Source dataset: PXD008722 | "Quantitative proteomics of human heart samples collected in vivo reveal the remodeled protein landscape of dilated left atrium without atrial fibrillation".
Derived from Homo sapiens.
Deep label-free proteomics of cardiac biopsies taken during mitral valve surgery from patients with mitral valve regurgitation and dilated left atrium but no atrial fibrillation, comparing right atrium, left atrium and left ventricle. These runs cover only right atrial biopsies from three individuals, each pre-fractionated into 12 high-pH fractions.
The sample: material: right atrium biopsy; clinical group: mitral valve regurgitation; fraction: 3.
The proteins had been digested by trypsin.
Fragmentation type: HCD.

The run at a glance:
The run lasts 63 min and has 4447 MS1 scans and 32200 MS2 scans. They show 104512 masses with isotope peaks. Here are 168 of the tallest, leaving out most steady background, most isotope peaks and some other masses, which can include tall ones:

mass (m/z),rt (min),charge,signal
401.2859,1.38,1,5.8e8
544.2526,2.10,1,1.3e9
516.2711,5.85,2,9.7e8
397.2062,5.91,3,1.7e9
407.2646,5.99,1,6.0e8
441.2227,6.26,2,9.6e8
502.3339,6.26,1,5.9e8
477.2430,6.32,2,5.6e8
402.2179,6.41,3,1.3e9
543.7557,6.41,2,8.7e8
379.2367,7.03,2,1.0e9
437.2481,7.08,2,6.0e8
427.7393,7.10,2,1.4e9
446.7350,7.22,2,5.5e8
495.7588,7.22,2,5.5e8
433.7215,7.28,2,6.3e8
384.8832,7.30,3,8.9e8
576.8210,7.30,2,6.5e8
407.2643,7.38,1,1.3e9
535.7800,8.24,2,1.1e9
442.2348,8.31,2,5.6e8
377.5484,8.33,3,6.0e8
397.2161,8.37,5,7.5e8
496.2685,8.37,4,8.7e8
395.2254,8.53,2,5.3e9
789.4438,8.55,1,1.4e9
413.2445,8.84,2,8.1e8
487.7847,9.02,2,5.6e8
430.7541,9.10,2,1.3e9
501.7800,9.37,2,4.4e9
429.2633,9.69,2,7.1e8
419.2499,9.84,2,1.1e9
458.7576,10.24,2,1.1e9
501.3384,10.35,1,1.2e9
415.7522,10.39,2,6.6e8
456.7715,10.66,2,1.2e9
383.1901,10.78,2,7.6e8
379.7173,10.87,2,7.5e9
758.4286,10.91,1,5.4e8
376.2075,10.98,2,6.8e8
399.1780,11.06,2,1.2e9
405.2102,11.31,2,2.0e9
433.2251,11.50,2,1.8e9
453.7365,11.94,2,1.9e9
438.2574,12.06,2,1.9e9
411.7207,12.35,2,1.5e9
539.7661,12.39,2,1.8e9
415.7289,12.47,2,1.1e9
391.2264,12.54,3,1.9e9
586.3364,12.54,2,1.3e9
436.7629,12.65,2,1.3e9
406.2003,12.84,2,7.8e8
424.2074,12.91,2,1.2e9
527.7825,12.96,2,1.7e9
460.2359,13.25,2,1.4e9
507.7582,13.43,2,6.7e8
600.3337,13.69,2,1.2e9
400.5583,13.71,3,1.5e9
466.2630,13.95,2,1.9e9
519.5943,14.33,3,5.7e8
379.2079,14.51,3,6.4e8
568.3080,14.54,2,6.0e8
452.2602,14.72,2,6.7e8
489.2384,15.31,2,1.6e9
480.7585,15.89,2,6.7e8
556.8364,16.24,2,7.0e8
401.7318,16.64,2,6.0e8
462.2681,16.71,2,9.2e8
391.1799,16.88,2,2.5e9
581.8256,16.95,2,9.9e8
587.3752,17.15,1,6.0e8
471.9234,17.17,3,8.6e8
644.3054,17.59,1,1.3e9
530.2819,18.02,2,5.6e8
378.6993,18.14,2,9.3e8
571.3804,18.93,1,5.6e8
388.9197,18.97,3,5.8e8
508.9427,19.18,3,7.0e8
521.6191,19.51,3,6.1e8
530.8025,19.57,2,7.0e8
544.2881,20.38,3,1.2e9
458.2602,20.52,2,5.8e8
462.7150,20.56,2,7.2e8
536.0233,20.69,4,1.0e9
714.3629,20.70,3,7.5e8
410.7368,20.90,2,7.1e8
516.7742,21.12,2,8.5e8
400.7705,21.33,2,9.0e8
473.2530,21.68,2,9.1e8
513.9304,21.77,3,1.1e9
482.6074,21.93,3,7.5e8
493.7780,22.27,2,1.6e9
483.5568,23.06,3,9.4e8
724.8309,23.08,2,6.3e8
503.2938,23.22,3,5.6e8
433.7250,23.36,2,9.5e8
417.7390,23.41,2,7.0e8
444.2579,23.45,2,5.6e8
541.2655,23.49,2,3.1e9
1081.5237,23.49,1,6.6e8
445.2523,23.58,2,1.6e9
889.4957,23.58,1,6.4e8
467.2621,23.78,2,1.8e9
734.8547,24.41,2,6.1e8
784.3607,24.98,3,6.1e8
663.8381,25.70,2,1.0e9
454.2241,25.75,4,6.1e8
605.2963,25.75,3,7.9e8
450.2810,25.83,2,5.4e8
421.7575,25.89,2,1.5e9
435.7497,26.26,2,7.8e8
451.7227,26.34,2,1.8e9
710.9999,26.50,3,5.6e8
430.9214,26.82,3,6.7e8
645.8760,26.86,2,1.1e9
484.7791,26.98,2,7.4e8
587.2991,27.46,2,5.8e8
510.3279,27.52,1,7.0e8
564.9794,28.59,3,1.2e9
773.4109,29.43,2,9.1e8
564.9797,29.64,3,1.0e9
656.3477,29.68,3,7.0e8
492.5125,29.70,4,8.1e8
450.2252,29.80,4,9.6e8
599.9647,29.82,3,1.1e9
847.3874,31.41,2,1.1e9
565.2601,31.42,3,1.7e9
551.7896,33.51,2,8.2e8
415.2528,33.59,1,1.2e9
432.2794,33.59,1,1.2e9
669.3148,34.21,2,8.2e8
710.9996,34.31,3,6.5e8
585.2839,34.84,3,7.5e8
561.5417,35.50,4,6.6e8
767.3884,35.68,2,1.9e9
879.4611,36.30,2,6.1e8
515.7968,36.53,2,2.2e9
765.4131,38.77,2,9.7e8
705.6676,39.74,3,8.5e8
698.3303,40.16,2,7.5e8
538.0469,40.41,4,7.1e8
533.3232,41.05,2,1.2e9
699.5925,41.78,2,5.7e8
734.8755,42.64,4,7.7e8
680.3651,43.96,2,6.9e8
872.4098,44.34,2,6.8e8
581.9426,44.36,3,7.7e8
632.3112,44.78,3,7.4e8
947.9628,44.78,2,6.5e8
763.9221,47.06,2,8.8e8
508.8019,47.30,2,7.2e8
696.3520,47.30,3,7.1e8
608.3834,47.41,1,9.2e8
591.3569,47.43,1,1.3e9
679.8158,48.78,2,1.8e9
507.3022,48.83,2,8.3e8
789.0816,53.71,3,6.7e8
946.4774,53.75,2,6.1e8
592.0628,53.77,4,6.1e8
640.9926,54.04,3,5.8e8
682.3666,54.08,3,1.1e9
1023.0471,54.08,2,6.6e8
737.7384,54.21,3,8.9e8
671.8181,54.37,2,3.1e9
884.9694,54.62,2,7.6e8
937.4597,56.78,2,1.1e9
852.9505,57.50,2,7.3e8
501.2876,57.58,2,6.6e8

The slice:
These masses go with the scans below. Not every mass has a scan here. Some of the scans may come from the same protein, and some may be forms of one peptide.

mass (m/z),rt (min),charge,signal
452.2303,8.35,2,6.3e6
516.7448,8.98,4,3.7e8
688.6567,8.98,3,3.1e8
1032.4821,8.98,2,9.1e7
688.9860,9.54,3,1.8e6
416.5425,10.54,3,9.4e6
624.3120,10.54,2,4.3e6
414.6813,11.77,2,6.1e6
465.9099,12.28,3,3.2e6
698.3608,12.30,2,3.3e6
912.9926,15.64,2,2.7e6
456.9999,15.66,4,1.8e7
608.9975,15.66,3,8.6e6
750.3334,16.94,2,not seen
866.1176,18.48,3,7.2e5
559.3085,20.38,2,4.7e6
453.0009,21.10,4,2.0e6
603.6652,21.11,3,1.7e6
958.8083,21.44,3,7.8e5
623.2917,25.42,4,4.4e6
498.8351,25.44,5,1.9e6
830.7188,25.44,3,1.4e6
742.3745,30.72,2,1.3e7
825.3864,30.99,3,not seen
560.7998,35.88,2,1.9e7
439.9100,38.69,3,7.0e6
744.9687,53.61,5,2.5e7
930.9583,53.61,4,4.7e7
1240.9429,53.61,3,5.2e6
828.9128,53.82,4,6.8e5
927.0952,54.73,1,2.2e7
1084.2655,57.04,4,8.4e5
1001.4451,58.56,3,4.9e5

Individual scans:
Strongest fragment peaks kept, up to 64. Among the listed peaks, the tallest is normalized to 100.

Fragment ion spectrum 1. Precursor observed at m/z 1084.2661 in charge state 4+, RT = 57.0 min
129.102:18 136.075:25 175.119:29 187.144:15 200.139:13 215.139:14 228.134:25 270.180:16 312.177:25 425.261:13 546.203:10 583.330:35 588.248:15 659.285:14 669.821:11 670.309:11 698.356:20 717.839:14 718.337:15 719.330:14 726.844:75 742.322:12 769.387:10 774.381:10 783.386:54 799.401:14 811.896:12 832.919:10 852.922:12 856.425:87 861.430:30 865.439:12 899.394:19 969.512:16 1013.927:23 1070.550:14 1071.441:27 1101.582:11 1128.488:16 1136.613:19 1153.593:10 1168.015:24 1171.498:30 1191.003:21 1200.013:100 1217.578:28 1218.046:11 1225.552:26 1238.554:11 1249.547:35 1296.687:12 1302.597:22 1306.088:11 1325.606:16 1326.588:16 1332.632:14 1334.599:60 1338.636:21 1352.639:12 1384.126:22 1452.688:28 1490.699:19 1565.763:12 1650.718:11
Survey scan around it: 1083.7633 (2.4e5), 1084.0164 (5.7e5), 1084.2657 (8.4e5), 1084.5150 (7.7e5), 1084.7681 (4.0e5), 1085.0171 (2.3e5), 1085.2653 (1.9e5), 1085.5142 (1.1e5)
Shortlist:
* ITDEEATKSSYLNIVGLVGSIDNDFC(+57.02)GTDM(+15.99)TIGTDSALHR with an M+2 precursor | 99%
Protein: ATP-dependent 6-phosphofructokinase, muscle type (PFKM, P08237)
Marked peaks: 136.075 is Imm-Y | 175.119 is y1 | 187.144 is a2 | 200.139 is internal LN-CO | 215.139 is b2 | 228.134 is internal LN | 270.180 is internal IVG | 312.177 is y2 | 425.261 is y3 | 583.330 is y5 | 588.248 is b5 | 659.285 is b6 | 669.821 is b12++ | 698.356 is y6 | 717.839 is b13-H2O++ | 718.337 is b13-NH3++ | 726.844 is b13++ | 742.322 is b7-H2O | 774.381 is b14-H2O++ | 783.386 is b14++ | 799.401 is y7 | 832.919 is b15++ | 852.922 is b16-NH3++ | 856.425 is y8 | 861.430 is b16++ | 899.394 is y16++ | 969.512 is y9 | 1013.927 is y18++ | 1070.550 is y10 | 1071.441 is y19++ | 1153.593 is b22++ | 1168.015 is y22-CH4SO++ | 1171.498 is y21++ | 1191.003 is y22-H2O++ | 1200.013 is y22++ | 1225.552 is b11 | 1249.547 is y23++ | 1302.597 is y25-CH4SO++ | 1306.088 is y24++ | 1325.606 is y25-H2O++ | 1334.599 is y25++ | 1338.636 is b12 | 1384.126 is y26++ | 1452.688 is b13 | 1490.699 is y14 | 1565.763 is b14 | 1650.718 is y15

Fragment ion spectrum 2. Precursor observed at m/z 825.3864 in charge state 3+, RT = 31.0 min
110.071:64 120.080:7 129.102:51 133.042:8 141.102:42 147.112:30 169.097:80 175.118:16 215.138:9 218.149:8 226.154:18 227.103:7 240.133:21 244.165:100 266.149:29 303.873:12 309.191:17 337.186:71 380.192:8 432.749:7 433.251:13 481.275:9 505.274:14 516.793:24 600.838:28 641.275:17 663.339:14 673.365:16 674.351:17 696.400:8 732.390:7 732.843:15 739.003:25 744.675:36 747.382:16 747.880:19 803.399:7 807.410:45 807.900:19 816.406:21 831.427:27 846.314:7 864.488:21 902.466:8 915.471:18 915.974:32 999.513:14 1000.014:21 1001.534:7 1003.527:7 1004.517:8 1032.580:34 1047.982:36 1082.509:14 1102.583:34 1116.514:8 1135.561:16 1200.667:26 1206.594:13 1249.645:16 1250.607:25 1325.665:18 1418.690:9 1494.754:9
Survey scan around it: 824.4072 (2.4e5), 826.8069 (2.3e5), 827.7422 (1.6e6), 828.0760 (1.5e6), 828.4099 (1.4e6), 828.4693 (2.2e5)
Shortlist:
* IEHGYENMNHFTVNLNREEK | 90%
Protein: Tripartite motif-containing protein 55 (TRIM55, Q9BYV6)
Marked peaks: 110.071 is Imm-H | 120.080 is Imm-F | 129.102 is y1-H2O | 147.112 is y1 | 215.138 is a2 | 380.192 is b3 | 744.675 is y18+++ | 816.406 is y13++ | 902.466 is y7 | 1001.534 is y8 | 1047.982 is y17++ | 1102.583 is y9 | 1116.514 is y18++ | 1249.645 is y10

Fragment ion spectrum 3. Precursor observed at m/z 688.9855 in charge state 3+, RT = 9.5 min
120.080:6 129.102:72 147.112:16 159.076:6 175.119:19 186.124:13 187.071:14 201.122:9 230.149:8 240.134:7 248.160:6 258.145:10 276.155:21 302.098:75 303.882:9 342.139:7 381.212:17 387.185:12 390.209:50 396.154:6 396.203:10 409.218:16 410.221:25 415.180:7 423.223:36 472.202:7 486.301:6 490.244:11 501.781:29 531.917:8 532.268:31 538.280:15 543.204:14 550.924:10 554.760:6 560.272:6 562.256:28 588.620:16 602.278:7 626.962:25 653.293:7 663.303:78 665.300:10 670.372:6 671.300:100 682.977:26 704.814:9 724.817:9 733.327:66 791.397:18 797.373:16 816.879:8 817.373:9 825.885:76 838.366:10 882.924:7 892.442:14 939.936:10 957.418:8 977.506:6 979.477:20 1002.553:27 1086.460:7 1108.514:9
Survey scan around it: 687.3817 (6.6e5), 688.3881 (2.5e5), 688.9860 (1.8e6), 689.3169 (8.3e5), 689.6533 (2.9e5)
Shortlist:
* ADDLGKGGNEESTKTGN(+0.98)AGSR | 99%
Protein: Superoxide dismutase [Cu-Zn] (SOD1, P00441)
Marked peaks: 159.076 is a2 | 175.119 is y1 | 186.124 is internal GK | 187.071 is b2 | 230.149 is internal TK | 302.098 is b3 | 387.185 is a4 | 390.209 is y4 | 396.203 is y8++ | 415.180 is b4 | 472.202 is b5 | 490.244 is y10++ | 554.760 is y11++ | 562.256 is y6 | 588.620 is y18+++ | 626.962 is y19+++ | 663.303 is y7 | 665.300 is y20+++ | 682.977 is p-H2O+++ | 704.814 is y14++ | 724.817 is y15-NH3++ | 733.327 is y15++ | 791.397 is y8 | 797.373 is y16++ | 816.879 is y17-H2O++ | 817.373 is y17-NH3++ | 825.885 is y17++ | 838.366 is b17++ | 892.442 is y9 | 939.936 is y19++ | 957.418 is b10 | 979.477 is y10 | 1086.460 is b11 | 1108.514 is y11

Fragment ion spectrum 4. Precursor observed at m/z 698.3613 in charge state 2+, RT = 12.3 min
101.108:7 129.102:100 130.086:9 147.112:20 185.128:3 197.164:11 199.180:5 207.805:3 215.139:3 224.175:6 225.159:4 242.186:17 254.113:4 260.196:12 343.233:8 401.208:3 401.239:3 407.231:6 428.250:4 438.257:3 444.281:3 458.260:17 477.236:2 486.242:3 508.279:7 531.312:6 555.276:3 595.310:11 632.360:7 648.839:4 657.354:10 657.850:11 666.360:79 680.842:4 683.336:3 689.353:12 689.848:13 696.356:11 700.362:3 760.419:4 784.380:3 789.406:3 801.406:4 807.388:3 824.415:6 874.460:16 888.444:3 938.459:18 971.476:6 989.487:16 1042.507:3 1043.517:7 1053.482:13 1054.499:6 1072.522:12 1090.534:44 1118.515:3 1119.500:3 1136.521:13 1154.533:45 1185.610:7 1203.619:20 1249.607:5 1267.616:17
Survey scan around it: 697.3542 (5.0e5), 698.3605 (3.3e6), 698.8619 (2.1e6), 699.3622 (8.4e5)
Shortlist:
* KLTDNQTSTM(+15.99)IK | 99%
Protein: Protein argonaute-4 (AGO4, Q9HCK5) (or a close relative)
Marked peaks: 101.108 is a1 | 129.102 is y1-H2O | 130.086 is y1-NH3 | 147.112 is y1 | 215.139 is internal LT | 224.175 is b2-H2O | 225.159 is b2-NH3 | 242.186 is b2 | 260.196 is y2 | 343.233 is b3 | 401.208 is b7++ | 407.231 is y3 | 444.281 is y4-CH4SO | 458.260 is b4 | 486.242 is b9-H2O++ | 508.279 is y4 | 531.312 is y5-CH4SO | 555.276 is b5-NH3 | 595.310 is y5 | 632.360 is y6-CH4SO | 666.360 is p-CH4SO++ | 683.336 is b6-NH3 | 689.353 is p-H2O++ | 689.848 is p-NH3++ | 696.356 is y6 | 700.362 is b6 | 760.419 is y7-CH4SO | 784.380 is b7-NH3 | 801.406 is b7 | 807.388 is y7-NH3 | 824.415 is y7 | 874.460 is y8-CH4SO | 888.444 is b8 | 938.459 is y8 | 971.476 is b9-H2O | 989.487 is b9 | 1053.482 is y9 | 1072.522 is b10-CH4SO | 1090.534 is y10-CH4SO | 1118.515 is b10-H2O | 1119.500 is b10-NH3 | 1136.521 is b10 | 1154.533 is y10 | 1185.610 is b11-CH4SO | 1203.619 is y11-CH4SO | 1249.607 is b11 | 1267.616 is y11

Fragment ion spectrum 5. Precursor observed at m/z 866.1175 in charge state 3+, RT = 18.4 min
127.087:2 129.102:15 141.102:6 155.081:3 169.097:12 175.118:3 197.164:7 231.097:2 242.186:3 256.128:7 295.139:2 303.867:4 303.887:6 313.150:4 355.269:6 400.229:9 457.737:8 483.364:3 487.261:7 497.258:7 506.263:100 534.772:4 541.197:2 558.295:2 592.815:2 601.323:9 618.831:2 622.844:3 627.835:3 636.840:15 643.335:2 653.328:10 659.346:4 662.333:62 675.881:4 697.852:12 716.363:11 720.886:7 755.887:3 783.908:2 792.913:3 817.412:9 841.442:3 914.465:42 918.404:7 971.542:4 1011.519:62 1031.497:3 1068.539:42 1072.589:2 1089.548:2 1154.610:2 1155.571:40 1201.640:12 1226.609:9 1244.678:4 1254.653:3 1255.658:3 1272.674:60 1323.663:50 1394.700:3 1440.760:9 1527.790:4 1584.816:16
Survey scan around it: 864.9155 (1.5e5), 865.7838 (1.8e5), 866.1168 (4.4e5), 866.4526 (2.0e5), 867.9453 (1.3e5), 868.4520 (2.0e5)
Shortlist:
* KILKGQSESTEAPASGPPTGTASPQR with an M+1 precursor | 99%
Protein: A-kinase anchor protein SPHKAP (SPHKAP, Q2M3C7)
Marked peaks: 127.087 is internal GP-CO | 141.102 is internal AP-CO | 155.081 is internal GP | 169.097 is internal AP | 175.118 is y1 | 231.097 is internal TE | 242.186 is b2 | 256.128 is internal PAS | 295.139 is internal SPQ-H2O | 313.150 is internal SPQ | 355.269 is b3 | 400.229 is y3 | 457.737 is y9++ | 483.364 is b4 | 487.261 is y4 | 497.258 is y10-H2O++ | 506.263 is y10++ | 534.772 is y11++ | 558.295 is y5 | 592.815 is b11-NH3++ | 601.323 is b11++ | 627.835 is b12-H2O++ | 636.840 is b12++ | 653.328 is y14-H2O++ | 659.346 is y6 | 662.333 is y14++ | 697.852 is y15++ | 716.363 is y7 | 720.886 is b14++ | 755.887 is b15-NH3++ | 783.908 is b16-H2O++ | 792.913 is b16++ | 817.412 is y8 | 841.442 is b17++ | 914.465 is y9 | 971.542 is b9 | 1011.519 is y10 | 1068.539 is y11 | 1072.589 is b10 | 1089.548 is b23-H2O++ | 1155.571 is y12 | 1201.640 is b11 | 1226.609 is y13 | 1244.678 is a12 | 1254.653 is b12-H2O | 1255.658 is b12-NH3 | 1272.674 is b12 | 1323.663 is y14 | 1394.700 is y15 | 1440.760 is b14 | 1527.790 is b15 | 1584.816 is b16

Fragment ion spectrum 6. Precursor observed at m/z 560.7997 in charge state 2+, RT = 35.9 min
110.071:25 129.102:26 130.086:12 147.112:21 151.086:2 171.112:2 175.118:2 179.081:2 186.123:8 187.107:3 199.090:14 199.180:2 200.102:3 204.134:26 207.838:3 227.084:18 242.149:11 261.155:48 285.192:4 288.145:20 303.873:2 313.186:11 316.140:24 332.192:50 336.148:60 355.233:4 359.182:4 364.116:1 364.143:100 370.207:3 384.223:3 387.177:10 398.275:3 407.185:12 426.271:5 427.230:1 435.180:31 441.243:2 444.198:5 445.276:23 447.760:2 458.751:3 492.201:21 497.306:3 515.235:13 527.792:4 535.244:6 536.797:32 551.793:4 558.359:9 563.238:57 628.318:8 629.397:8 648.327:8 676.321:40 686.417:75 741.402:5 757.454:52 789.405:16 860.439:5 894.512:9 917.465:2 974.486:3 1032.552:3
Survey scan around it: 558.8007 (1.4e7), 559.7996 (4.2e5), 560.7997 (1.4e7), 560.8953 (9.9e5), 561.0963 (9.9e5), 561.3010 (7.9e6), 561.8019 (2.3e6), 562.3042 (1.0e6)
Shortlist: unknown

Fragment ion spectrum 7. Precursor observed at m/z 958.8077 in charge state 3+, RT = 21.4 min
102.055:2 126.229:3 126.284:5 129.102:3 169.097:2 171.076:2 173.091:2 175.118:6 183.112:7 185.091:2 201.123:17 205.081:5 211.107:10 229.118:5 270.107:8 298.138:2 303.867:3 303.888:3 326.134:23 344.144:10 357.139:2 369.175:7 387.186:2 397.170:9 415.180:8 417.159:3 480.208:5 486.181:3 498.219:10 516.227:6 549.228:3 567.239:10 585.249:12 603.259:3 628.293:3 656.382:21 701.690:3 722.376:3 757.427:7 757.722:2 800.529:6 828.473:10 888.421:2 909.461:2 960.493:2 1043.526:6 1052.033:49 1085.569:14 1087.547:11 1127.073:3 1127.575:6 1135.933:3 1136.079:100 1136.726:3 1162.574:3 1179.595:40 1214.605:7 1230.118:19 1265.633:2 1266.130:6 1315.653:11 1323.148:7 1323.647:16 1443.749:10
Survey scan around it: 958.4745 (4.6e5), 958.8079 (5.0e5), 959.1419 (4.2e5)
Shortlist:
* EVDATSPAPSTSSTVKTEGAEATPGAQKR with an M+1 precursor | 99%
Protein: Gamma-interferon-inducible protein 16 (IFI16, Q16666)
Marked peaks: 102.055 is a1 | 169.097 is internal PA | 173.091 is internal AT | 175.118 is y1 | 185.091 is internal SP | 201.123 is a2 | 211.107 is b2-H2O | 229.118 is b2 | 326.134 is b3-H2O | 344.144 is b3 | 387.186 is a4 | 397.170 is b4-H2O | 415.180 is b4 | 498.219 is b5-H2O | 516.227 is b5 | 585.249 is b6-H2O | 603.259 is b6 | 656.382 is y6 | 722.376 is y14++ | 757.427 is y7 | 828.473 is y8 | 909.461 is y18++ | 1043.526 is y21-NH3++ | 1052.033 is y21++ | 1085.569 is y11 | 1087.547 is y22++ | 1127.073 is y23-H2O++ | 1127.575 is y23-H2O++ isotope | 1136.079 is y23++ | 1179.595 is y24++ | 1214.605 is y12 | 1230.118 is y25++ | 1265.633 is y26++ | 1266.130 is y26++ isotope | 1315.653 is y13 | 1323.148 is y27++ | 1323.647 is y27++ isotope | 1443.749 is y14

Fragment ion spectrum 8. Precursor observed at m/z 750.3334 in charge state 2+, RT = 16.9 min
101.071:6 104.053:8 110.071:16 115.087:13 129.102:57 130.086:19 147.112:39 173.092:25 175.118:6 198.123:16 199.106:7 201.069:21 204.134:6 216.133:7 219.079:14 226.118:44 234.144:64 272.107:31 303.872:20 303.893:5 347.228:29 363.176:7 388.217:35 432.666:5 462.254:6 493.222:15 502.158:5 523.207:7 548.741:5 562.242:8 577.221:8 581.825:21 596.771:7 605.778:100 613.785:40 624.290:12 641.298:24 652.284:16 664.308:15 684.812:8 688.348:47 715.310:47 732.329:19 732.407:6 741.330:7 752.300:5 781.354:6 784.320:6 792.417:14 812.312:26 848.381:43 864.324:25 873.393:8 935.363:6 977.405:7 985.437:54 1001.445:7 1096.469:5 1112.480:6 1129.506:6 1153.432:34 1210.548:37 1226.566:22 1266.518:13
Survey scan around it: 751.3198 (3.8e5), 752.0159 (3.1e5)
Shortlist:
* MSAPQHC(+57.02)PEDISK | 99%
Protein: Tyrosine-protein kinase Fer (FER, P16591)
Marked peaks: 101.071 is Imm-Q | 104.053 is Imm-M | 110.071 is Imm-H | 129.102 is y1-H2O | 130.086 is y1-NH3 | 147.112 is y1 | 198.123 is internal PQ-CO | 201.069 is b2-H2O | 216.133 is y2-H2O | 219.079 is b2 | 226.118 is internal PQ | 234.144 is y2 | 272.107 is b3-H2O | 347.228 is y3 | 363.176 is internal PQH | 462.254 is y4 | 493.222 is y8++ | 502.158 is internal C(+57.02)PED | 523.207 is internal PQHC(+57.02) | 548.741 is y9-NH3++ | 577.221 is b10++ | 596.771 is y10-H2O++ | 605.778 is y10++ | 624.290 is a6 | 641.298 is y11++ | 652.284 is b6 | 684.812 is y12++ | 688.348 is y6 | 741.330 is p-H2O++ | 784.320 is a7 | 812.312 is b7 | 848.381 is y7 | 985.437 is y8 | 1096.469 is y9-NH3 | 1153.432 is b10 | 1210.548 is y10 | 1266.518 is b11

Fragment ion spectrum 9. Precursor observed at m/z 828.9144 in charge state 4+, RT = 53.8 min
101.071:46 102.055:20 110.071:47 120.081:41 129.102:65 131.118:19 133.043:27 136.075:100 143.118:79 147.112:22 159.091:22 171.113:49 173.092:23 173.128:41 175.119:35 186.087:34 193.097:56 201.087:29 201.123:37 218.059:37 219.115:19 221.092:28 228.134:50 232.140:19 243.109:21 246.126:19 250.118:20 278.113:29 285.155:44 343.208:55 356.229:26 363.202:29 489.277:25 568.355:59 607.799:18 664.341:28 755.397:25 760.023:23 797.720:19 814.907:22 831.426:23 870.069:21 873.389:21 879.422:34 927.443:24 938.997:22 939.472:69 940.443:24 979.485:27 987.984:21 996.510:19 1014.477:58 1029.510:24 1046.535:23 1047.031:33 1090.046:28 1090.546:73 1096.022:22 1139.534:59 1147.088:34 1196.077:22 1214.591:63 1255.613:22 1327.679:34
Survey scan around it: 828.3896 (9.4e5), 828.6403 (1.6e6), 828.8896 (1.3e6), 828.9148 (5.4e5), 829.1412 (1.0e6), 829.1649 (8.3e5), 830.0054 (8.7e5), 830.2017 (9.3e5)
Shortlist:
* LGNVTADKDGVADVSIEDSVISLSGDHC(+57.02)IIGR | 90%
Protein: Superoxide dismutase [Cu-Zn] (SOD1, P00441)
Marked peaks: 102.055 is Imm-E | 110.071 is Imm-H | 133.043 is Imm-C(cam) | 143.118 is a2 | 171.113 is b2 | 175.119 is y1 | 228.134 is internal GVA | 232.140 is y2 | 285.155 is b3 | 607.799 is y11++ | 664.341 is y12++ | 755.397 is y6 | 814.907 is y15++ | 879.422 is y16++ | 927.443 is y8 | 979.485 is y18++ | 1014.477 is y9 | 1214.591 is y11 | 1327.679 is y12

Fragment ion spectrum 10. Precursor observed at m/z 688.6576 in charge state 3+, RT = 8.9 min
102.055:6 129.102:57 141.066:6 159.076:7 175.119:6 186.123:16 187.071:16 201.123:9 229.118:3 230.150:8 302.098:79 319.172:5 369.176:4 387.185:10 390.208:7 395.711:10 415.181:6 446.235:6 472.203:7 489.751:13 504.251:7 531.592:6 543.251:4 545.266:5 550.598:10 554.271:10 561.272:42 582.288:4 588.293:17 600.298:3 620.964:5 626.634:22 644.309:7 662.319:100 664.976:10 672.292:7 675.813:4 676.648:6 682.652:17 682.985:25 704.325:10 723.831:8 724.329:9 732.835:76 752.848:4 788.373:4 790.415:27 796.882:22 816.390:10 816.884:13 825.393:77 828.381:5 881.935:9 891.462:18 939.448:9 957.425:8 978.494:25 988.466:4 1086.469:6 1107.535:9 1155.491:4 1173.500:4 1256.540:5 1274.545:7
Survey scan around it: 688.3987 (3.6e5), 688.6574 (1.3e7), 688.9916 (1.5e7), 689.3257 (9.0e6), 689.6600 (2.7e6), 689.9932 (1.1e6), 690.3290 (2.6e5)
Against scan 3, the neutral mass is about 0.98 Da lighter. The peaks in common include scan 3's b2, b3, b4, b5, b10, b11, y1 and y4. Shifted by that mass, divided by the ion's charge: scan 3's y6 to 561.272, y7 to 662.319, y8 to 790.415, y8++ to 395.711, y9 to 891.462.
Shortlist:
* ADDLGKGGNEESTKTGNAGSR | 99%
Protein: Superoxide dismutase [Cu-Zn] (SOD1, P00441)
Marked peaks: 102.055 is Imm-E | 159.076 is a2 | 175.119 is y1 | 186.123 is internal GK | 187.071 is b2 | 201.123 is internal DL-CO | 229.118 is internal DL | 230.150 is internal TK | 302.098 is b3 | 319.172 is y3 | 387.185 is a4 | 390.208 is y4 | 395.711 is y8++ | 415.181 is b4 | 446.235 is y9++ | 472.203 is b5 | 489.751 is y10++ | 504.251 is y5 | 545.266 is y11-H2O++ | 554.271 is y11++ | 561.272 is y6 | 582.288 is b6-H2O | 588.293 is y18+++ | 600.298 is b6 | 626.634 is y19+++ | 644.309 is y7-H2O | 662.319 is y7 | 664.976 is y20+++ | 675.813 is y13++ | 682.652 is p-H2O+++ | 682.985 is p-NH3+++ | 704.325 is y14++ | 723.831 is y15-H2O++ | 724.329 is y15-NH3++ | 732.835 is y15++ | 788.373 is y16-NH3++ | 790.415 is y8 | 796.882 is y16++ | 816.390 is y17-H2O++ | 816.884 is y17-NH3++ | 825.393 is y17++ | 828.381 is b9 | 881.935 is y18++ | 891.462 is y9 | 939.448 is y19++ | 957.425 is b10 | 978.494 is y10 | 1086.469 is b11 | 1107.535 is y11 | 1155.491 is b12-H2O | 1173.500 is b12 | 1256.540 is b13-H2O | 1274.545 is b13

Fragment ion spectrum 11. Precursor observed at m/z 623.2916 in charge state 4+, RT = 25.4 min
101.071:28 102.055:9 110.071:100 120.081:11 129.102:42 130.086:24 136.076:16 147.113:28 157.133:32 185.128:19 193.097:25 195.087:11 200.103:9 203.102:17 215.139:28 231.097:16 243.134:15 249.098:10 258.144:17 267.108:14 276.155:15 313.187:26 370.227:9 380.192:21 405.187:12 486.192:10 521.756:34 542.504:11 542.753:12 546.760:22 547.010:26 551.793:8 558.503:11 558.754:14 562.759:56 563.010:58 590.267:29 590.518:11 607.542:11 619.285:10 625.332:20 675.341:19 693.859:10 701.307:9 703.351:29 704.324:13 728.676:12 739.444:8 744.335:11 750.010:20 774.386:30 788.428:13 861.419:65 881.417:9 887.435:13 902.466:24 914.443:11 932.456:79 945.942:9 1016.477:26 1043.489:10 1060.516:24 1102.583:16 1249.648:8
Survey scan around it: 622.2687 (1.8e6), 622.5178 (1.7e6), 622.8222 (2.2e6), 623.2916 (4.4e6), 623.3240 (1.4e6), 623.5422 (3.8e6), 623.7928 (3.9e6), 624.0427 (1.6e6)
Relative to scan 2, the neutral mass is about 16.00 Da heavier. Recurring here: that scan's b3, y1, y7, y9 and y10. Moved by the same mass, divided by the ion's charge: scan 2's y18+++ to 750.010.
Shortlist:
* IEHGYENM(+15.99)NHFTVNLNREEK | 99%
Protein: Tripartite motif-containing protein 55 (TRIM55, Q9BYV6)
Marked peaks: 102.055 is Imm-E | 110.071 is Imm-H | 120.081 is Imm-F | 129.102 is y1-H2O | 130.086 is y1-NH3 | 136.076 is Imm-Y | 147.113 is y1 | 203.102 is y3++ | 215.139 is a2 | 243.134 is b2 | 258.144 is y2-H2O | 276.155 is y2 | 380.192 is b3 | 551.793 is y9++ | 562.759 is y18++++ | 563.010 is y18++++ isotope | 625.332 is y10++ | 675.341 is y5 | 693.859 is y11++ | 704.324 is y17+++ | 750.010 is y18+++ | 788.428 is y6 | 881.417 is y14++ | 902.466 is y7 | 945.942 is y15++ | 1043.489 is b17++ | 1102.583 is y9 | 1249.648 is y10

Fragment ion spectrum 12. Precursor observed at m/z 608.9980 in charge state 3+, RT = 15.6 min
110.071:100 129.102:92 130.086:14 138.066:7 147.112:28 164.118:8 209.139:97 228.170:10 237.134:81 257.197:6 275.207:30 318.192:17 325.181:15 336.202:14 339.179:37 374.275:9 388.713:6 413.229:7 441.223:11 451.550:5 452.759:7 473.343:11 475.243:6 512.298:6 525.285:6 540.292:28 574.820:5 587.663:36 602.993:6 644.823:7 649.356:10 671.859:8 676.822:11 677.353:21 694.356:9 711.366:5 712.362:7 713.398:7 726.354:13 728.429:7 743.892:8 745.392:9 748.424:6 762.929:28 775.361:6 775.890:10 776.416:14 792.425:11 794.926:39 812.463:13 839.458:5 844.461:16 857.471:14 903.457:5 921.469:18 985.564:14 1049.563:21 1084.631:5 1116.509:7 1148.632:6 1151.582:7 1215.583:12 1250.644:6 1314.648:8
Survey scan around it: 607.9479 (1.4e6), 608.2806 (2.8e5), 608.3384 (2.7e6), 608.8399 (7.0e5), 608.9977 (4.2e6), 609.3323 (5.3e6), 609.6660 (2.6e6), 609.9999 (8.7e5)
Shortlist:
* HVVFGHVKEGM(+15.99)DVVKK | 99%
Protein: Peptidyl-prolyl cis-trans isomerase F, mitochondrial (PPIF, P30405)
Marked peaks: 110.071 is Imm-H | 129.102 is y1-H2O | 130.086 is y1-NH3 | 147.112 is y1 | 209.139 is a2 | 228.170 is internal VK | 237.134 is b2 | 257.197 is y2-H2O | 275.207 is y2 | 318.192 is b3-H2O | 336.202 is b3 | 339.179 is b6++ | 374.275 is y3 | 388.713 is b7++ | 441.223 is internal VFGH | 452.759 is b8++ | 473.343 is y4 | 512.298 is a5 | 525.285 is y9++ | 540.292 is b5 | 574.820 is y10++ | 587.663 is p-CH4SO+++ | 602.993 is p-H2O+++ | 649.356 is a6 | 671.859 is y12++ | 676.822 is b12++ | 677.353 is b6 | 713.398 is y13-CH4SO++ | 726.354 is b13++ | 728.429 is y7-CH4SO | 745.392 is y13++ | 748.424 is a7 | 762.929 is y14-CH4SO++ | 775.890 is b14++ | 776.416 is b7 | 792.425 is y7 | 794.926 is y14++ | 812.463 is y15-CH4SO++ | 844.461 is y15++ | 857.471 is y8-CH4SO | 903.457 is y8-H2O | 921.469 is y8 | 985.564 is y9-CH4SO | 1049.563 is y9 | 1084.631 is y10-CH4SO | 1148.632 is y10

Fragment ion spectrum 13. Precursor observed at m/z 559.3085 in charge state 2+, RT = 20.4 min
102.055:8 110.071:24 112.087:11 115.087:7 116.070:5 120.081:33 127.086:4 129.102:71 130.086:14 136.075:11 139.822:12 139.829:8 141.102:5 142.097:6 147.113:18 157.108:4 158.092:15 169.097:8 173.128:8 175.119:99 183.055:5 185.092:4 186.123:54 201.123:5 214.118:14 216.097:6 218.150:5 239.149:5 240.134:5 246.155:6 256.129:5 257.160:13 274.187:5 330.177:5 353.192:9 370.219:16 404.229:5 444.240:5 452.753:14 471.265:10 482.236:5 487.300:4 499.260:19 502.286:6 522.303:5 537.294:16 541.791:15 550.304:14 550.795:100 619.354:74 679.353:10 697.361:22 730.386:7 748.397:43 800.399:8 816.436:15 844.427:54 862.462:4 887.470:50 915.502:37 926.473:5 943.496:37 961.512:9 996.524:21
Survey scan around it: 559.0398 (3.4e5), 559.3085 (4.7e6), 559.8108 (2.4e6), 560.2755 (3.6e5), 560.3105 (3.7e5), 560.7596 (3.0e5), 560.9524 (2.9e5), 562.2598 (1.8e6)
Shortlist:
* NVREPTFVR | 99%
Protein: Isoform 2 of Diacylglycerol kinase zeta (DGKZ, Q13574-1) (or a close relative)
Marked peaks: 102.055 is Imm-E | 112.087 is Imm-R-NH3 | 120.081 is Imm-F | 157.108 is y1-H2O | 158.092 is y1-NH3 | 175.119 is y1 | 186.123 is a2 | 214.118 is b2 | 257.160 is y2-NH3 | 274.187 is y2 | 353.192 is b3-NH3 | 370.219 is b3 | 404.229 is y3-NH3 | 444.240 is y7-NH3++ | 452.753 is y7++ | 471.265 is a4 | 482.236 is b4-NH3 | 499.260 is b4 | 502.286 is y8++ | 522.303 is y4 | 550.304 is p-H2O++ | 550.795 is p-NH3++ | 619.354 is y5 | 679.353 is b6-H2O | 697.361 is b6 | 730.386 is y6-H2O | 748.397 is y6 | 816.436 is a7 | 844.427 is b7 | 887.470 is y7-NH3 | 915.502 is a8 | 926.473 is b8-NH3 | 943.496 is b8

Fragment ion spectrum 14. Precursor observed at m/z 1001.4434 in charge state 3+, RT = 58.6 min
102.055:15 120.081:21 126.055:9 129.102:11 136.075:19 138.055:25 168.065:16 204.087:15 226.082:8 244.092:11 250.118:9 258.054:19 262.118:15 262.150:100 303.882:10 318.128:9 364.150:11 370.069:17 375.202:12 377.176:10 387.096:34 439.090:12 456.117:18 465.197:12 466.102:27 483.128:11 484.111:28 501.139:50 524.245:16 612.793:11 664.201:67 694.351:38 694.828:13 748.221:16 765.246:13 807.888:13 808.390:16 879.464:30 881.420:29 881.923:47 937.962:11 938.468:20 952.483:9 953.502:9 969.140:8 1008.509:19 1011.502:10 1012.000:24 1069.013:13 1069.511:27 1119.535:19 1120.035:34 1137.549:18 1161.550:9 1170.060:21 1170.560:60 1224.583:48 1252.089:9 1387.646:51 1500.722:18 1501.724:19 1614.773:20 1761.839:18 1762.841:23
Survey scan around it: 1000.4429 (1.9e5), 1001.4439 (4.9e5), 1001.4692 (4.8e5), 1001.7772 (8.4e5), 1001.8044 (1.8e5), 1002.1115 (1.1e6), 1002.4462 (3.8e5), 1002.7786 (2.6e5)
Shortlist:
* C(+57.02)N(-17.03)ENYTTDFIFNLYSEEGKGIFDSR | 75%
Protein: ATP-dependent 6-phosphofructokinase, muscle type (PFKM, P08237), if the peptide is right
Marked peaks: 102.055 is Imm-E | 120.081 is Imm-F | 136.075 is Imm-Y | 226.082 is internal EN-H2O | 244.092 is internal EN | 258.054 is b2 | 262.118 is internal FN | 262.150 is y2 | 318.128 is internal TTD | 364.150 is internal TDF | 370.069 is b3-NH3 | 375.202 is internal IFN | 377.176 is y3 | 387.096 is b3 | 465.197 is internal TTDF | 483.128 is b4-H2O | 484.111 is b4-NH3 | 501.139 is b4 | 524.245 is y4 | 612.793 is y11++ | 664.201 is b5 | 694.351 is y6 | 748.221 is b6-NH3 | 765.246 is b6 | 807.888 is y14++ | 808.390 is y14++ isotope | 879.464 is y8 | 881.420 is y15++ | 881.923 is y15++ isotope | 937.962 is y16++ | 938.468 is y16++ isotope | 1008.509 is y9 | 1011.502 is y17++ | 1069.013 is y18++ | 1069.511 is y18++ isotope | 1119.535 is y19++ | 1120.035 is y19++ isotope | 1137.549 is y10 | 1161.550 is y20-NH3++ | 1170.060 is y20++ | 1224.583 is y11 | 1387.646 is y12 | 1500.722 is y13 | 1501.724 is y13 isotope | 1614.773 is y14 | 1761.839 is y15 | 1762.841 is y15 isotope

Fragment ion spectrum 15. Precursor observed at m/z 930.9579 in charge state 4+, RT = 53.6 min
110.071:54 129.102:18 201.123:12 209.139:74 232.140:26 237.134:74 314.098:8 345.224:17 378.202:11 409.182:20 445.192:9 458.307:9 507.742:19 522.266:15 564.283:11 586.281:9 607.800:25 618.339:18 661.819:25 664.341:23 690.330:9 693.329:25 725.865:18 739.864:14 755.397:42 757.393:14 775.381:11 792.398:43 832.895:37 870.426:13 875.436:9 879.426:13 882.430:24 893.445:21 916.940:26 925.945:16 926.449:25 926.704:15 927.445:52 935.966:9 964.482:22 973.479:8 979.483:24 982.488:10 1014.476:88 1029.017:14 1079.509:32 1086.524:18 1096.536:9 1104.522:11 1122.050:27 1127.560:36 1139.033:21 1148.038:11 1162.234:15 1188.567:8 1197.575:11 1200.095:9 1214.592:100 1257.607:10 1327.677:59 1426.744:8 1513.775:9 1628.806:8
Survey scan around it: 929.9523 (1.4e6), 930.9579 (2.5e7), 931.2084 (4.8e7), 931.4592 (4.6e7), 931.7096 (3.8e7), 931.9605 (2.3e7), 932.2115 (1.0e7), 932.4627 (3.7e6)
Relative to scan 9, this peptide measures about 408.17 Da heavier. The peaks in common include scan 9's y8, y9, y11, y11++, y12, y12++, y16++ and y18++. Moved by the same mass: scan 9's b3 to 693.329 (b7 here).
Shortlist:
* HVGDLGNVTADKDGVADVSIEDSVISLSGDHC(+57.02)IIGR | 99%
Protein: Superoxide dismutase [Cu-Zn] (SOD1, P00441)
Marked peaks: 110.071 is Imm-H | 201.123 is internal VT | 209.139 is a2 | 232.140 is y2 | 237.134 is b2 | 345.224 is y3 | 378.202 is y6++ | 409.182 is b4 | 445.192 is internal SIED | 458.307 is y4 | 507.742 is y9++ | 522.266 is b5 | 564.283 is y10++ | 607.800 is y11++ | 618.339 is y5 | 661.819 is b13++ | 664.341 is y12++ | 690.330 is b14++ | 693.329 is b7 | 739.864 is b15++ | 755.397 is y6 | 757.393 is y14++ | 775.381 is b16++ | 792.398 is b8 | 832.895 is b17++ | 870.426 is y7 | 875.436 is b9-H2O | 879.426 is y16++ | 882.430 is b18++ | 893.445 is b9 | 916.940 is b19-H2O++ | 925.945 is b19++ | 926.449 is p-H2O++++ | 926.704 is p-NH3++++ | 927.445 is y8 | 935.966 is y17++ | 964.482 is b10 | 973.479 is b20-H2O++ | 979.483 is y18++ | 982.488 is b20++ | 1014.476 is y9 | 1029.017 is y19++ | 1079.509 is b11 | 1086.524 is y20++ | 1104.522 is b22++ | 1122.050 is y21++ | 1127.560 is y10 | 1139.033 is b23-H2O++ | 1148.038 is b23++ | 1162.234 is y34+++ | 1188.567 is b24-H2O++ | 1197.575 is b24++ | 1200.095 is y23++ | 1214.592 is y11 | 1257.607 is y24++ | 1327.677 is y12 | 1426.744 is y13 | 1513.775 is y14 | 1628.806 is y15

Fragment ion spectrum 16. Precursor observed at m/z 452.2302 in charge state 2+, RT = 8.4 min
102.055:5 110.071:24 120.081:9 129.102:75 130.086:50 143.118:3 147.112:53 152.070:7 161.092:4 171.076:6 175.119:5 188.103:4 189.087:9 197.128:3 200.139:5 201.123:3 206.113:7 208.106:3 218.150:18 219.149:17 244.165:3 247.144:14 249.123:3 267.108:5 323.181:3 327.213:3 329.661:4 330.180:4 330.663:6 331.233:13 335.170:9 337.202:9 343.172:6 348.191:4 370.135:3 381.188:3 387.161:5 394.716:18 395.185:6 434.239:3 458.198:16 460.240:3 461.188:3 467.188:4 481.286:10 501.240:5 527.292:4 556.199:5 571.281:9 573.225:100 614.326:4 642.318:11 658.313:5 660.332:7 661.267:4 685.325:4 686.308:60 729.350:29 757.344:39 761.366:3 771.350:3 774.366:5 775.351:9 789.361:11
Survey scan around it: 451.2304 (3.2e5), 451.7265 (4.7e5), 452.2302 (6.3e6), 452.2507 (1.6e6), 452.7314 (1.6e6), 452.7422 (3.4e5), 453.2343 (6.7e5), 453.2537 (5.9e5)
Shortlist:
* KDAQDQAK | 85%
Protein: Polycystin-1-like protein 2 (PKD1L2, Q7Z442)
Marked peaks: 129.102 is y1-H2O | 130.086 is y1-NH3 | 147.112 is y1 | 200.139 is y2-H2O | 201.123 is y2-NH3 | 218.150 is y2 | 330.663 is y6++ | 571.281 is y5-H2O | 642.318 is y6-H2O | 658.313 is a6 | 660.332 is y6 | 686.308 is b6 | 729.350 is a7 | 757.344 is b7 | 775.351 is y7

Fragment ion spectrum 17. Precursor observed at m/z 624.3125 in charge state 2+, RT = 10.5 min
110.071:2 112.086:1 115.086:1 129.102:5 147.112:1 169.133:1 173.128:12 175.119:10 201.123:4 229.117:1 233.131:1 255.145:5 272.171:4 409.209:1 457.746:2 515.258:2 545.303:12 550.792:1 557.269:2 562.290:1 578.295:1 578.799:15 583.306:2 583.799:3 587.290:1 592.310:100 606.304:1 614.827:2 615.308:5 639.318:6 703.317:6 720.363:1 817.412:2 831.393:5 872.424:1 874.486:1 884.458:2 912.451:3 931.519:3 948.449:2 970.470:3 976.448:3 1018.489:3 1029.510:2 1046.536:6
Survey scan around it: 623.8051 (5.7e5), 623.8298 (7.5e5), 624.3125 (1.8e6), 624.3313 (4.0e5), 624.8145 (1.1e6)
Shortlist:
* M(+15.99)LRGNDSSVPR | 99%
Protein: Sec1 family domain-containing protein 1 (SCFD1, Q8WVM8)
Marked peaks: 112.086 is Imm-R-NH3 | 175.119 is y1 | 233.131 is a2 | 255.145 is y2-NH3 | 272.171 is y2 | 545.303 is y5 | 550.792 is y10++ | 592.310 is p-CH4SO++ | 615.308 is p-H2O++ | 639.318 is b6-CH4SO | 703.317 is b6 | 831.393 is y8 | 912.451 is b9-CH4SO | 948.449 is a9 | 970.470 is y9-NH3 | 976.448 is b9

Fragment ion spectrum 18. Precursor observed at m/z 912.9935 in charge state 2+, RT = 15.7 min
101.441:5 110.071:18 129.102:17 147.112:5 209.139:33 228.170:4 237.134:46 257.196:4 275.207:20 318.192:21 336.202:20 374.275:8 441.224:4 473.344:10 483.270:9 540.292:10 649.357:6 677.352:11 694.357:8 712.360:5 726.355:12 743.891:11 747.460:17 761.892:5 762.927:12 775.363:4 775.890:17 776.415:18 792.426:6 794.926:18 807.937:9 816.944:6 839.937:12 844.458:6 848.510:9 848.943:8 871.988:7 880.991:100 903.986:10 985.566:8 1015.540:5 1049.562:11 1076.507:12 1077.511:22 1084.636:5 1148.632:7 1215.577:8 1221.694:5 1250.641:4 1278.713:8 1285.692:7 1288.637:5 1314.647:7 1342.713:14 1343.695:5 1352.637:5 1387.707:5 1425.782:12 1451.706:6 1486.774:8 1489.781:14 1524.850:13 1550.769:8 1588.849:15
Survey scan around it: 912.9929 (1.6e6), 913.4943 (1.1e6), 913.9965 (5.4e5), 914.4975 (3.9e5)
Same neutral mass as scan 12, at another charge and at about the same time. The peaks in common include scan 12's y2, y3, y4, y7, y9, y10, y14++ and y15++.
Shortlist:
* HVVFGHVKEGM(+15.99)DVVKK | 99%
Protein: Peptidyl-prolyl cis-trans isomerase F, mitochondrial (PPIF, P30405)
Marked peaks: 110.071 is Imm-H | 129.102 is y1-H2O | 147.112 is y1 | 209.139 is a2 | 228.170 is internal VK | 237.134 is b2 | 257.196 is y2-H2O | 275.207 is y2 | 318.192 is b3-H2O | 336.202 is b3 | 374.275 is y3 | 441.224 is internal VFGH | 473.344 is y4 | 483.270 is b4 | 540.292 is b5 | 649.357 is a6 | 677.352 is b6 | 726.355 is b13++ | 762.927 is y14-CH4SO++ | 775.890 is b14++ | 776.415 is b7 | 792.426 is y7 | 794.926 is y14++ | 839.937 is b15++ | 844.458 is y15++ | 880.991 is p-CH4SO++ | 903.986 is p-H2O++ | 985.566 is y9-CH4SO | 1015.540 is b9-H2O | 1049.562 is y9 | 1084.636 is y10-CH4SO | 1148.632 is y10 | 1221.694 is y11-CH4SO | 1278.713 is y12-CH4SO | 1285.692 is y11 | 1288.637 is b12-CH4SO | 1342.713 is y12 | 1352.637 is b12 | 1387.707 is b13-CH4SO | 1425.782 is y13-CH4SO | 1451.706 is b13 | 1486.774 is b14-CH4SO | 1489.781 is y13 | 1524.850 is y14-CH4SO | 1550.769 is b14 | 1588.849 is y14

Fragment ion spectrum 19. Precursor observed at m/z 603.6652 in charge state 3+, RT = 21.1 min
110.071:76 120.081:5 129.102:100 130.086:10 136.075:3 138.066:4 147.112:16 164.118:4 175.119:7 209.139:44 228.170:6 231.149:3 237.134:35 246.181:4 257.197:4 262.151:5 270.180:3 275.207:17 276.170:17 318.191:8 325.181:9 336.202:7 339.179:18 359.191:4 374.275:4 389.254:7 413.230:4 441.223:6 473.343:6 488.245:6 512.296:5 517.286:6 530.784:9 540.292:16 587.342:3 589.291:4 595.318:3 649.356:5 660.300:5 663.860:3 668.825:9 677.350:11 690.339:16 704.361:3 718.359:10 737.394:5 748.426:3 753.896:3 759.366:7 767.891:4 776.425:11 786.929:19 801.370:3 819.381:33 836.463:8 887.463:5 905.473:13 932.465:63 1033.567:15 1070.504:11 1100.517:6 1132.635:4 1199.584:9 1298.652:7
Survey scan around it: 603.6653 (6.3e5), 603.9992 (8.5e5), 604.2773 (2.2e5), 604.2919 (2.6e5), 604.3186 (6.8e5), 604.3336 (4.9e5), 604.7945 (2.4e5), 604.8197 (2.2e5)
Against scan 12, this peptide measures about 16.00 Da lighter. Recurring here: that scan's b5, b6, b6++, b7, y1, y2, y3 and y4. Moved by the same mass, divided by the ion's charge: scan 12's b12++ to 668.825, b13++ to 718.359, b14++ to 767.891, y8 to 905.473, y10 to 1132.635.
Shortlist:
* HVVFGHVKEGMDVVKK | 99%
Protein: Peptidyl-prolyl cis-trans isomerase F, mitochondrial (PPIF, P30405)
Marked peaks: 110.071 is Imm-H | 120.081 is Imm-F | 129.102 is y1-H2O | 130.086 is y1-NH3 | 147.112 is y1 | 209.139 is a2 | 228.170 is internal VK | 237.134 is b2 | 257.197 is y2-H2O | 275.207 is y2 | 318.191 is b3-H2O | 336.202 is b3 | 339.179 is b6++ | 374.275 is y3 | 441.223 is internal VFGH | 473.343 is y4 | 512.296 is a5 | 517.286 is b9++ | 540.292 is b5 | 649.356 is a6 | 663.860 is y12++ | 668.825 is b12++ | 677.350 is b6 | 718.359 is b13++ | 737.394 is y13++ | 748.426 is a7 | 767.891 is b14++ | 776.425 is b7 | 786.929 is y14++ | 836.463 is y15++ | 887.463 is y8-H2O | 905.473 is y8 | 1132.635 is y10

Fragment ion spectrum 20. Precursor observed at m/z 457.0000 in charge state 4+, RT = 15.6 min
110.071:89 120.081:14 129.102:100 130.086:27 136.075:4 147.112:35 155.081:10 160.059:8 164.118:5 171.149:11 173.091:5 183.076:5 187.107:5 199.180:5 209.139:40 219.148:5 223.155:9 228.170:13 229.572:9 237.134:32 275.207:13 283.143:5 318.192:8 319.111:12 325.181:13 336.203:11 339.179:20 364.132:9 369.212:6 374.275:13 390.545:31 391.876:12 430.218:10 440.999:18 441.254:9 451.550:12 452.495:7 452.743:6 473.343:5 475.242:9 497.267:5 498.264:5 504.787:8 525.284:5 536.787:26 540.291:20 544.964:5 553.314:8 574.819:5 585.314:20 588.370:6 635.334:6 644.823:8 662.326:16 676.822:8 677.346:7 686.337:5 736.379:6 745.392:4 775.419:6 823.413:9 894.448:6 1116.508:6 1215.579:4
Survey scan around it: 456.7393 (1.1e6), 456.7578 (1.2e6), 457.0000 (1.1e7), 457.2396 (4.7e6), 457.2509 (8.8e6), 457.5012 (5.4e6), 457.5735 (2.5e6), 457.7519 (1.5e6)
Same neutral mass as scan 12, in a different charge state and at about the same time. Shared peaks include that scan's b12++, y1, y2, y3, y4, y9++, y10++ and y13++.
Shortlist:
* HVVFGHVKEGM(+15.99)DVVKK | 99%
Protein: Peptidyl-prolyl cis-trans isomerase F, mitochondrial (PPIF, P30405)
Marked peaks: 110.071 is Imm-H | 120.081 is Imm-F | 129.102 is y1-H2O | 130.086 is y1-NH3 | 147.112 is y1 | 209.139 is a2 | 228.170 is internal VK | 237.134 is b2 | 275.207 is y2 | 318.192 is b3-H2O | 336.203 is b3 | 339.179 is b6++ | 374.275 is y3 | 440.999 is p-CH4SO++++ | 441.254 is p-CH4SO++++ isotope | 451.550 is b12+++ | 452.495 is p-H2O++++ | 452.743 is p-NH3++++ | 473.343 is y4 | 497.267 is y13+++ | 525.284 is y9++ | 536.787 is b10-H2O++ | 540.291 is b5 | 574.819 is y10++ | 588.370 is y5 | 676.822 is b12++ | 677.346 is b6 | 745.392 is y13++

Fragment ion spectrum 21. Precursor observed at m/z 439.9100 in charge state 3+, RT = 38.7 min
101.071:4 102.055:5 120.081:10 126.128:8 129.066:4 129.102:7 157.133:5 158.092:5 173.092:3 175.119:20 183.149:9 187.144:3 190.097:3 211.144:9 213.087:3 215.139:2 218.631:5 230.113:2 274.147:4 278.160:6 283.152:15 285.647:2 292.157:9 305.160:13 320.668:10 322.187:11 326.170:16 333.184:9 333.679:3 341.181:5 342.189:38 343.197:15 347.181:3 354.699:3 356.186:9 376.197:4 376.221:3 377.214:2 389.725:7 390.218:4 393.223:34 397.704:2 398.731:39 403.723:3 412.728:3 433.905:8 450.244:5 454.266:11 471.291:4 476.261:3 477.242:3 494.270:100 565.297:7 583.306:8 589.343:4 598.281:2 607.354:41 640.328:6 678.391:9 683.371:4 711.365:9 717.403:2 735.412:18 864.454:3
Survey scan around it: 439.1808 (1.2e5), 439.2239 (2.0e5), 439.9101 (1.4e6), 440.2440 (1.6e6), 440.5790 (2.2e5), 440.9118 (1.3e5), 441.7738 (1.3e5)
Shortlist:
* (+42.01)-IPC(+57.02)RAALTFAR | 50%
Protein: Cationic amino acid transporter 2 (SLC7A2, P52569), if the peptide is right
Marked peaks: 120.081 is Imm-F | 158.092 is y1-NH3 | 175.119 is y1 | 187.144 is internal LT-CO | 215.139 is internal LT | 320.668 is b5++ | 347.181 is b6-H2O++ | 356.186 is b6++ | 376.197 is y3-NH3 | 393.223 is y3 | 403.723 is b7-H2O++ | 412.728 is b7++ | 433.905 is p-H2O+++ | 476.261 is y4-H2O | 477.242 is y4-NH3 | 494.270 is y4 | 589.343 is y5-H2O | 607.354 is y5 | 640.328 is b5 | 678.391 is y6 | 683.371 is a6 | 711.365 is b6

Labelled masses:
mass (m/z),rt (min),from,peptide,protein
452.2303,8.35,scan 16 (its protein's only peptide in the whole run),KDAQDQAK,PKD1L2 (rests on one peptide)
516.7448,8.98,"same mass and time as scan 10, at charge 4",ADDLGKGGNEESTKTGNAGSR,SOD1
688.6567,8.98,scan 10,ADDLGKGGNEESTKTGNAGSR,SOD1
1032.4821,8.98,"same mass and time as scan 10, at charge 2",ADDLGKGGNEESTKTGNAGSR,SOD1
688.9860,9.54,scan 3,ADDLGKGGNEESTKTGN(+0.98)AGSR,SOD1
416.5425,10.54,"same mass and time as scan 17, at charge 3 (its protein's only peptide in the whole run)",M(+15.99)LRGNDSSVPR,SCFD1 (rests on one peptide)
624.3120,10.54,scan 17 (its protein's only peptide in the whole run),M(+15.99)LRGNDSSVPR,SCFD1 (rests on one peptide)
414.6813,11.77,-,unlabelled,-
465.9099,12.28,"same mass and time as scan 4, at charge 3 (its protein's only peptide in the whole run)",KLTDNQTSTM(+15.99)IK,AGO4 (or a close relative) (rests on one peptide)
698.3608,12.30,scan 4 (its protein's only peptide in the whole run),KLTDNQTSTM(+15.99)IK,AGO4 (or a close relative) (rests on one peptide)
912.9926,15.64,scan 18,HVVFGHVKEGM(+15.99)DVVKK,PPIF
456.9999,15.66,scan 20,HVVFGHVKEGM(+15.99)DVVKK,PPIF
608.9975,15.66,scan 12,HVVFGHVKEGM(+15.99)DVVKK,PPIF
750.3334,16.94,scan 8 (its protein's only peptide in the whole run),MSAPQHC(+57.02)PEDISK,FER (rests on one peptide)
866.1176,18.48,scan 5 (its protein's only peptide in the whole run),KILKGQSESTEAPASGPPTGTASPQR with an M+1 precursor,SPHKAP (rests on one peptide)
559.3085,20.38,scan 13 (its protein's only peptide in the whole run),NVREPTFVR,DGKZ (or a close relative) (rests on one peptide)
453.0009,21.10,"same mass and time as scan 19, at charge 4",HVVFGHVKEGMDVVKK,PPIF
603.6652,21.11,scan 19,HVVFGHVKEGMDVVKK,PPIF
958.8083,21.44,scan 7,EVDATSPAPSTSSTVKTEGAEATPGAQKR with an M+1 precursor,IFI16
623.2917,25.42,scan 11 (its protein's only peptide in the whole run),IEHGYENM(+15.99)NHFTVNLNREEK,TRIM55 (rests on one peptide)
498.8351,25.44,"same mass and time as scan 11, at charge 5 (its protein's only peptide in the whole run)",IEHGYENM(+15.99)NHFTVNLNREEK,TRIM55 (rests on one peptide)
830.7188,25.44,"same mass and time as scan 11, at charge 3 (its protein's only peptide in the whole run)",IEHGYENM(+15.99)NHFTVNLNREEK,TRIM55 (rests on one peptide)
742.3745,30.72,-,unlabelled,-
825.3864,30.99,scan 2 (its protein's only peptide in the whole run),IEHGYENMNHFTVNLNREEK,TRIM55 (rests on one peptide)
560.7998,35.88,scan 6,unlabelled,-
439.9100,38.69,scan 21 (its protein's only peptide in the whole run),(+42.01)-IPC(+57.02)RAALTFAR (uncertain),"SLC7A2, if the peptide is right (rests on one peptide)"
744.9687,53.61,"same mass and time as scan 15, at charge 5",HVGDLGNVTADKDGVADVSIEDSVISLSGDHC(+57.02)IIGR,SOD1
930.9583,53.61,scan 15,HVGDLGNVTADKDGVADVSIEDSVISLSGDHC(+57.02)IIGR,SOD1
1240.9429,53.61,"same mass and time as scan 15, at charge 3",HVGDLGNVTADKDGVADVSIEDSVISLSGDHC(+57.02)IIGR,SOD1
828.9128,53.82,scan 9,LGNVTADKDGVADVSIEDSVISLSGDHC(+57.02)IIGR,SOD1
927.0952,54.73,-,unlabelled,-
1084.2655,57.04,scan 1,ITDEEATKSSYLNIVGLVGSIDNDFC(+57.02)GTDM(+15.99)TIGTDSALHR with an M+2 precursor,PFKM
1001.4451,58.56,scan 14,C(+57.02)N(-17.03)ENYTTDFIFNLYSEEGKGIFDSR (uncertain),"PFKM, if the peptide is right"

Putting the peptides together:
- Scans 3, 9, 10 and 15: 3 peptides of Superoxide dismutase [Cu-Zn] (SOD1, P00441). These scans cover residues 81-116 and 124-144 of its 154 residues.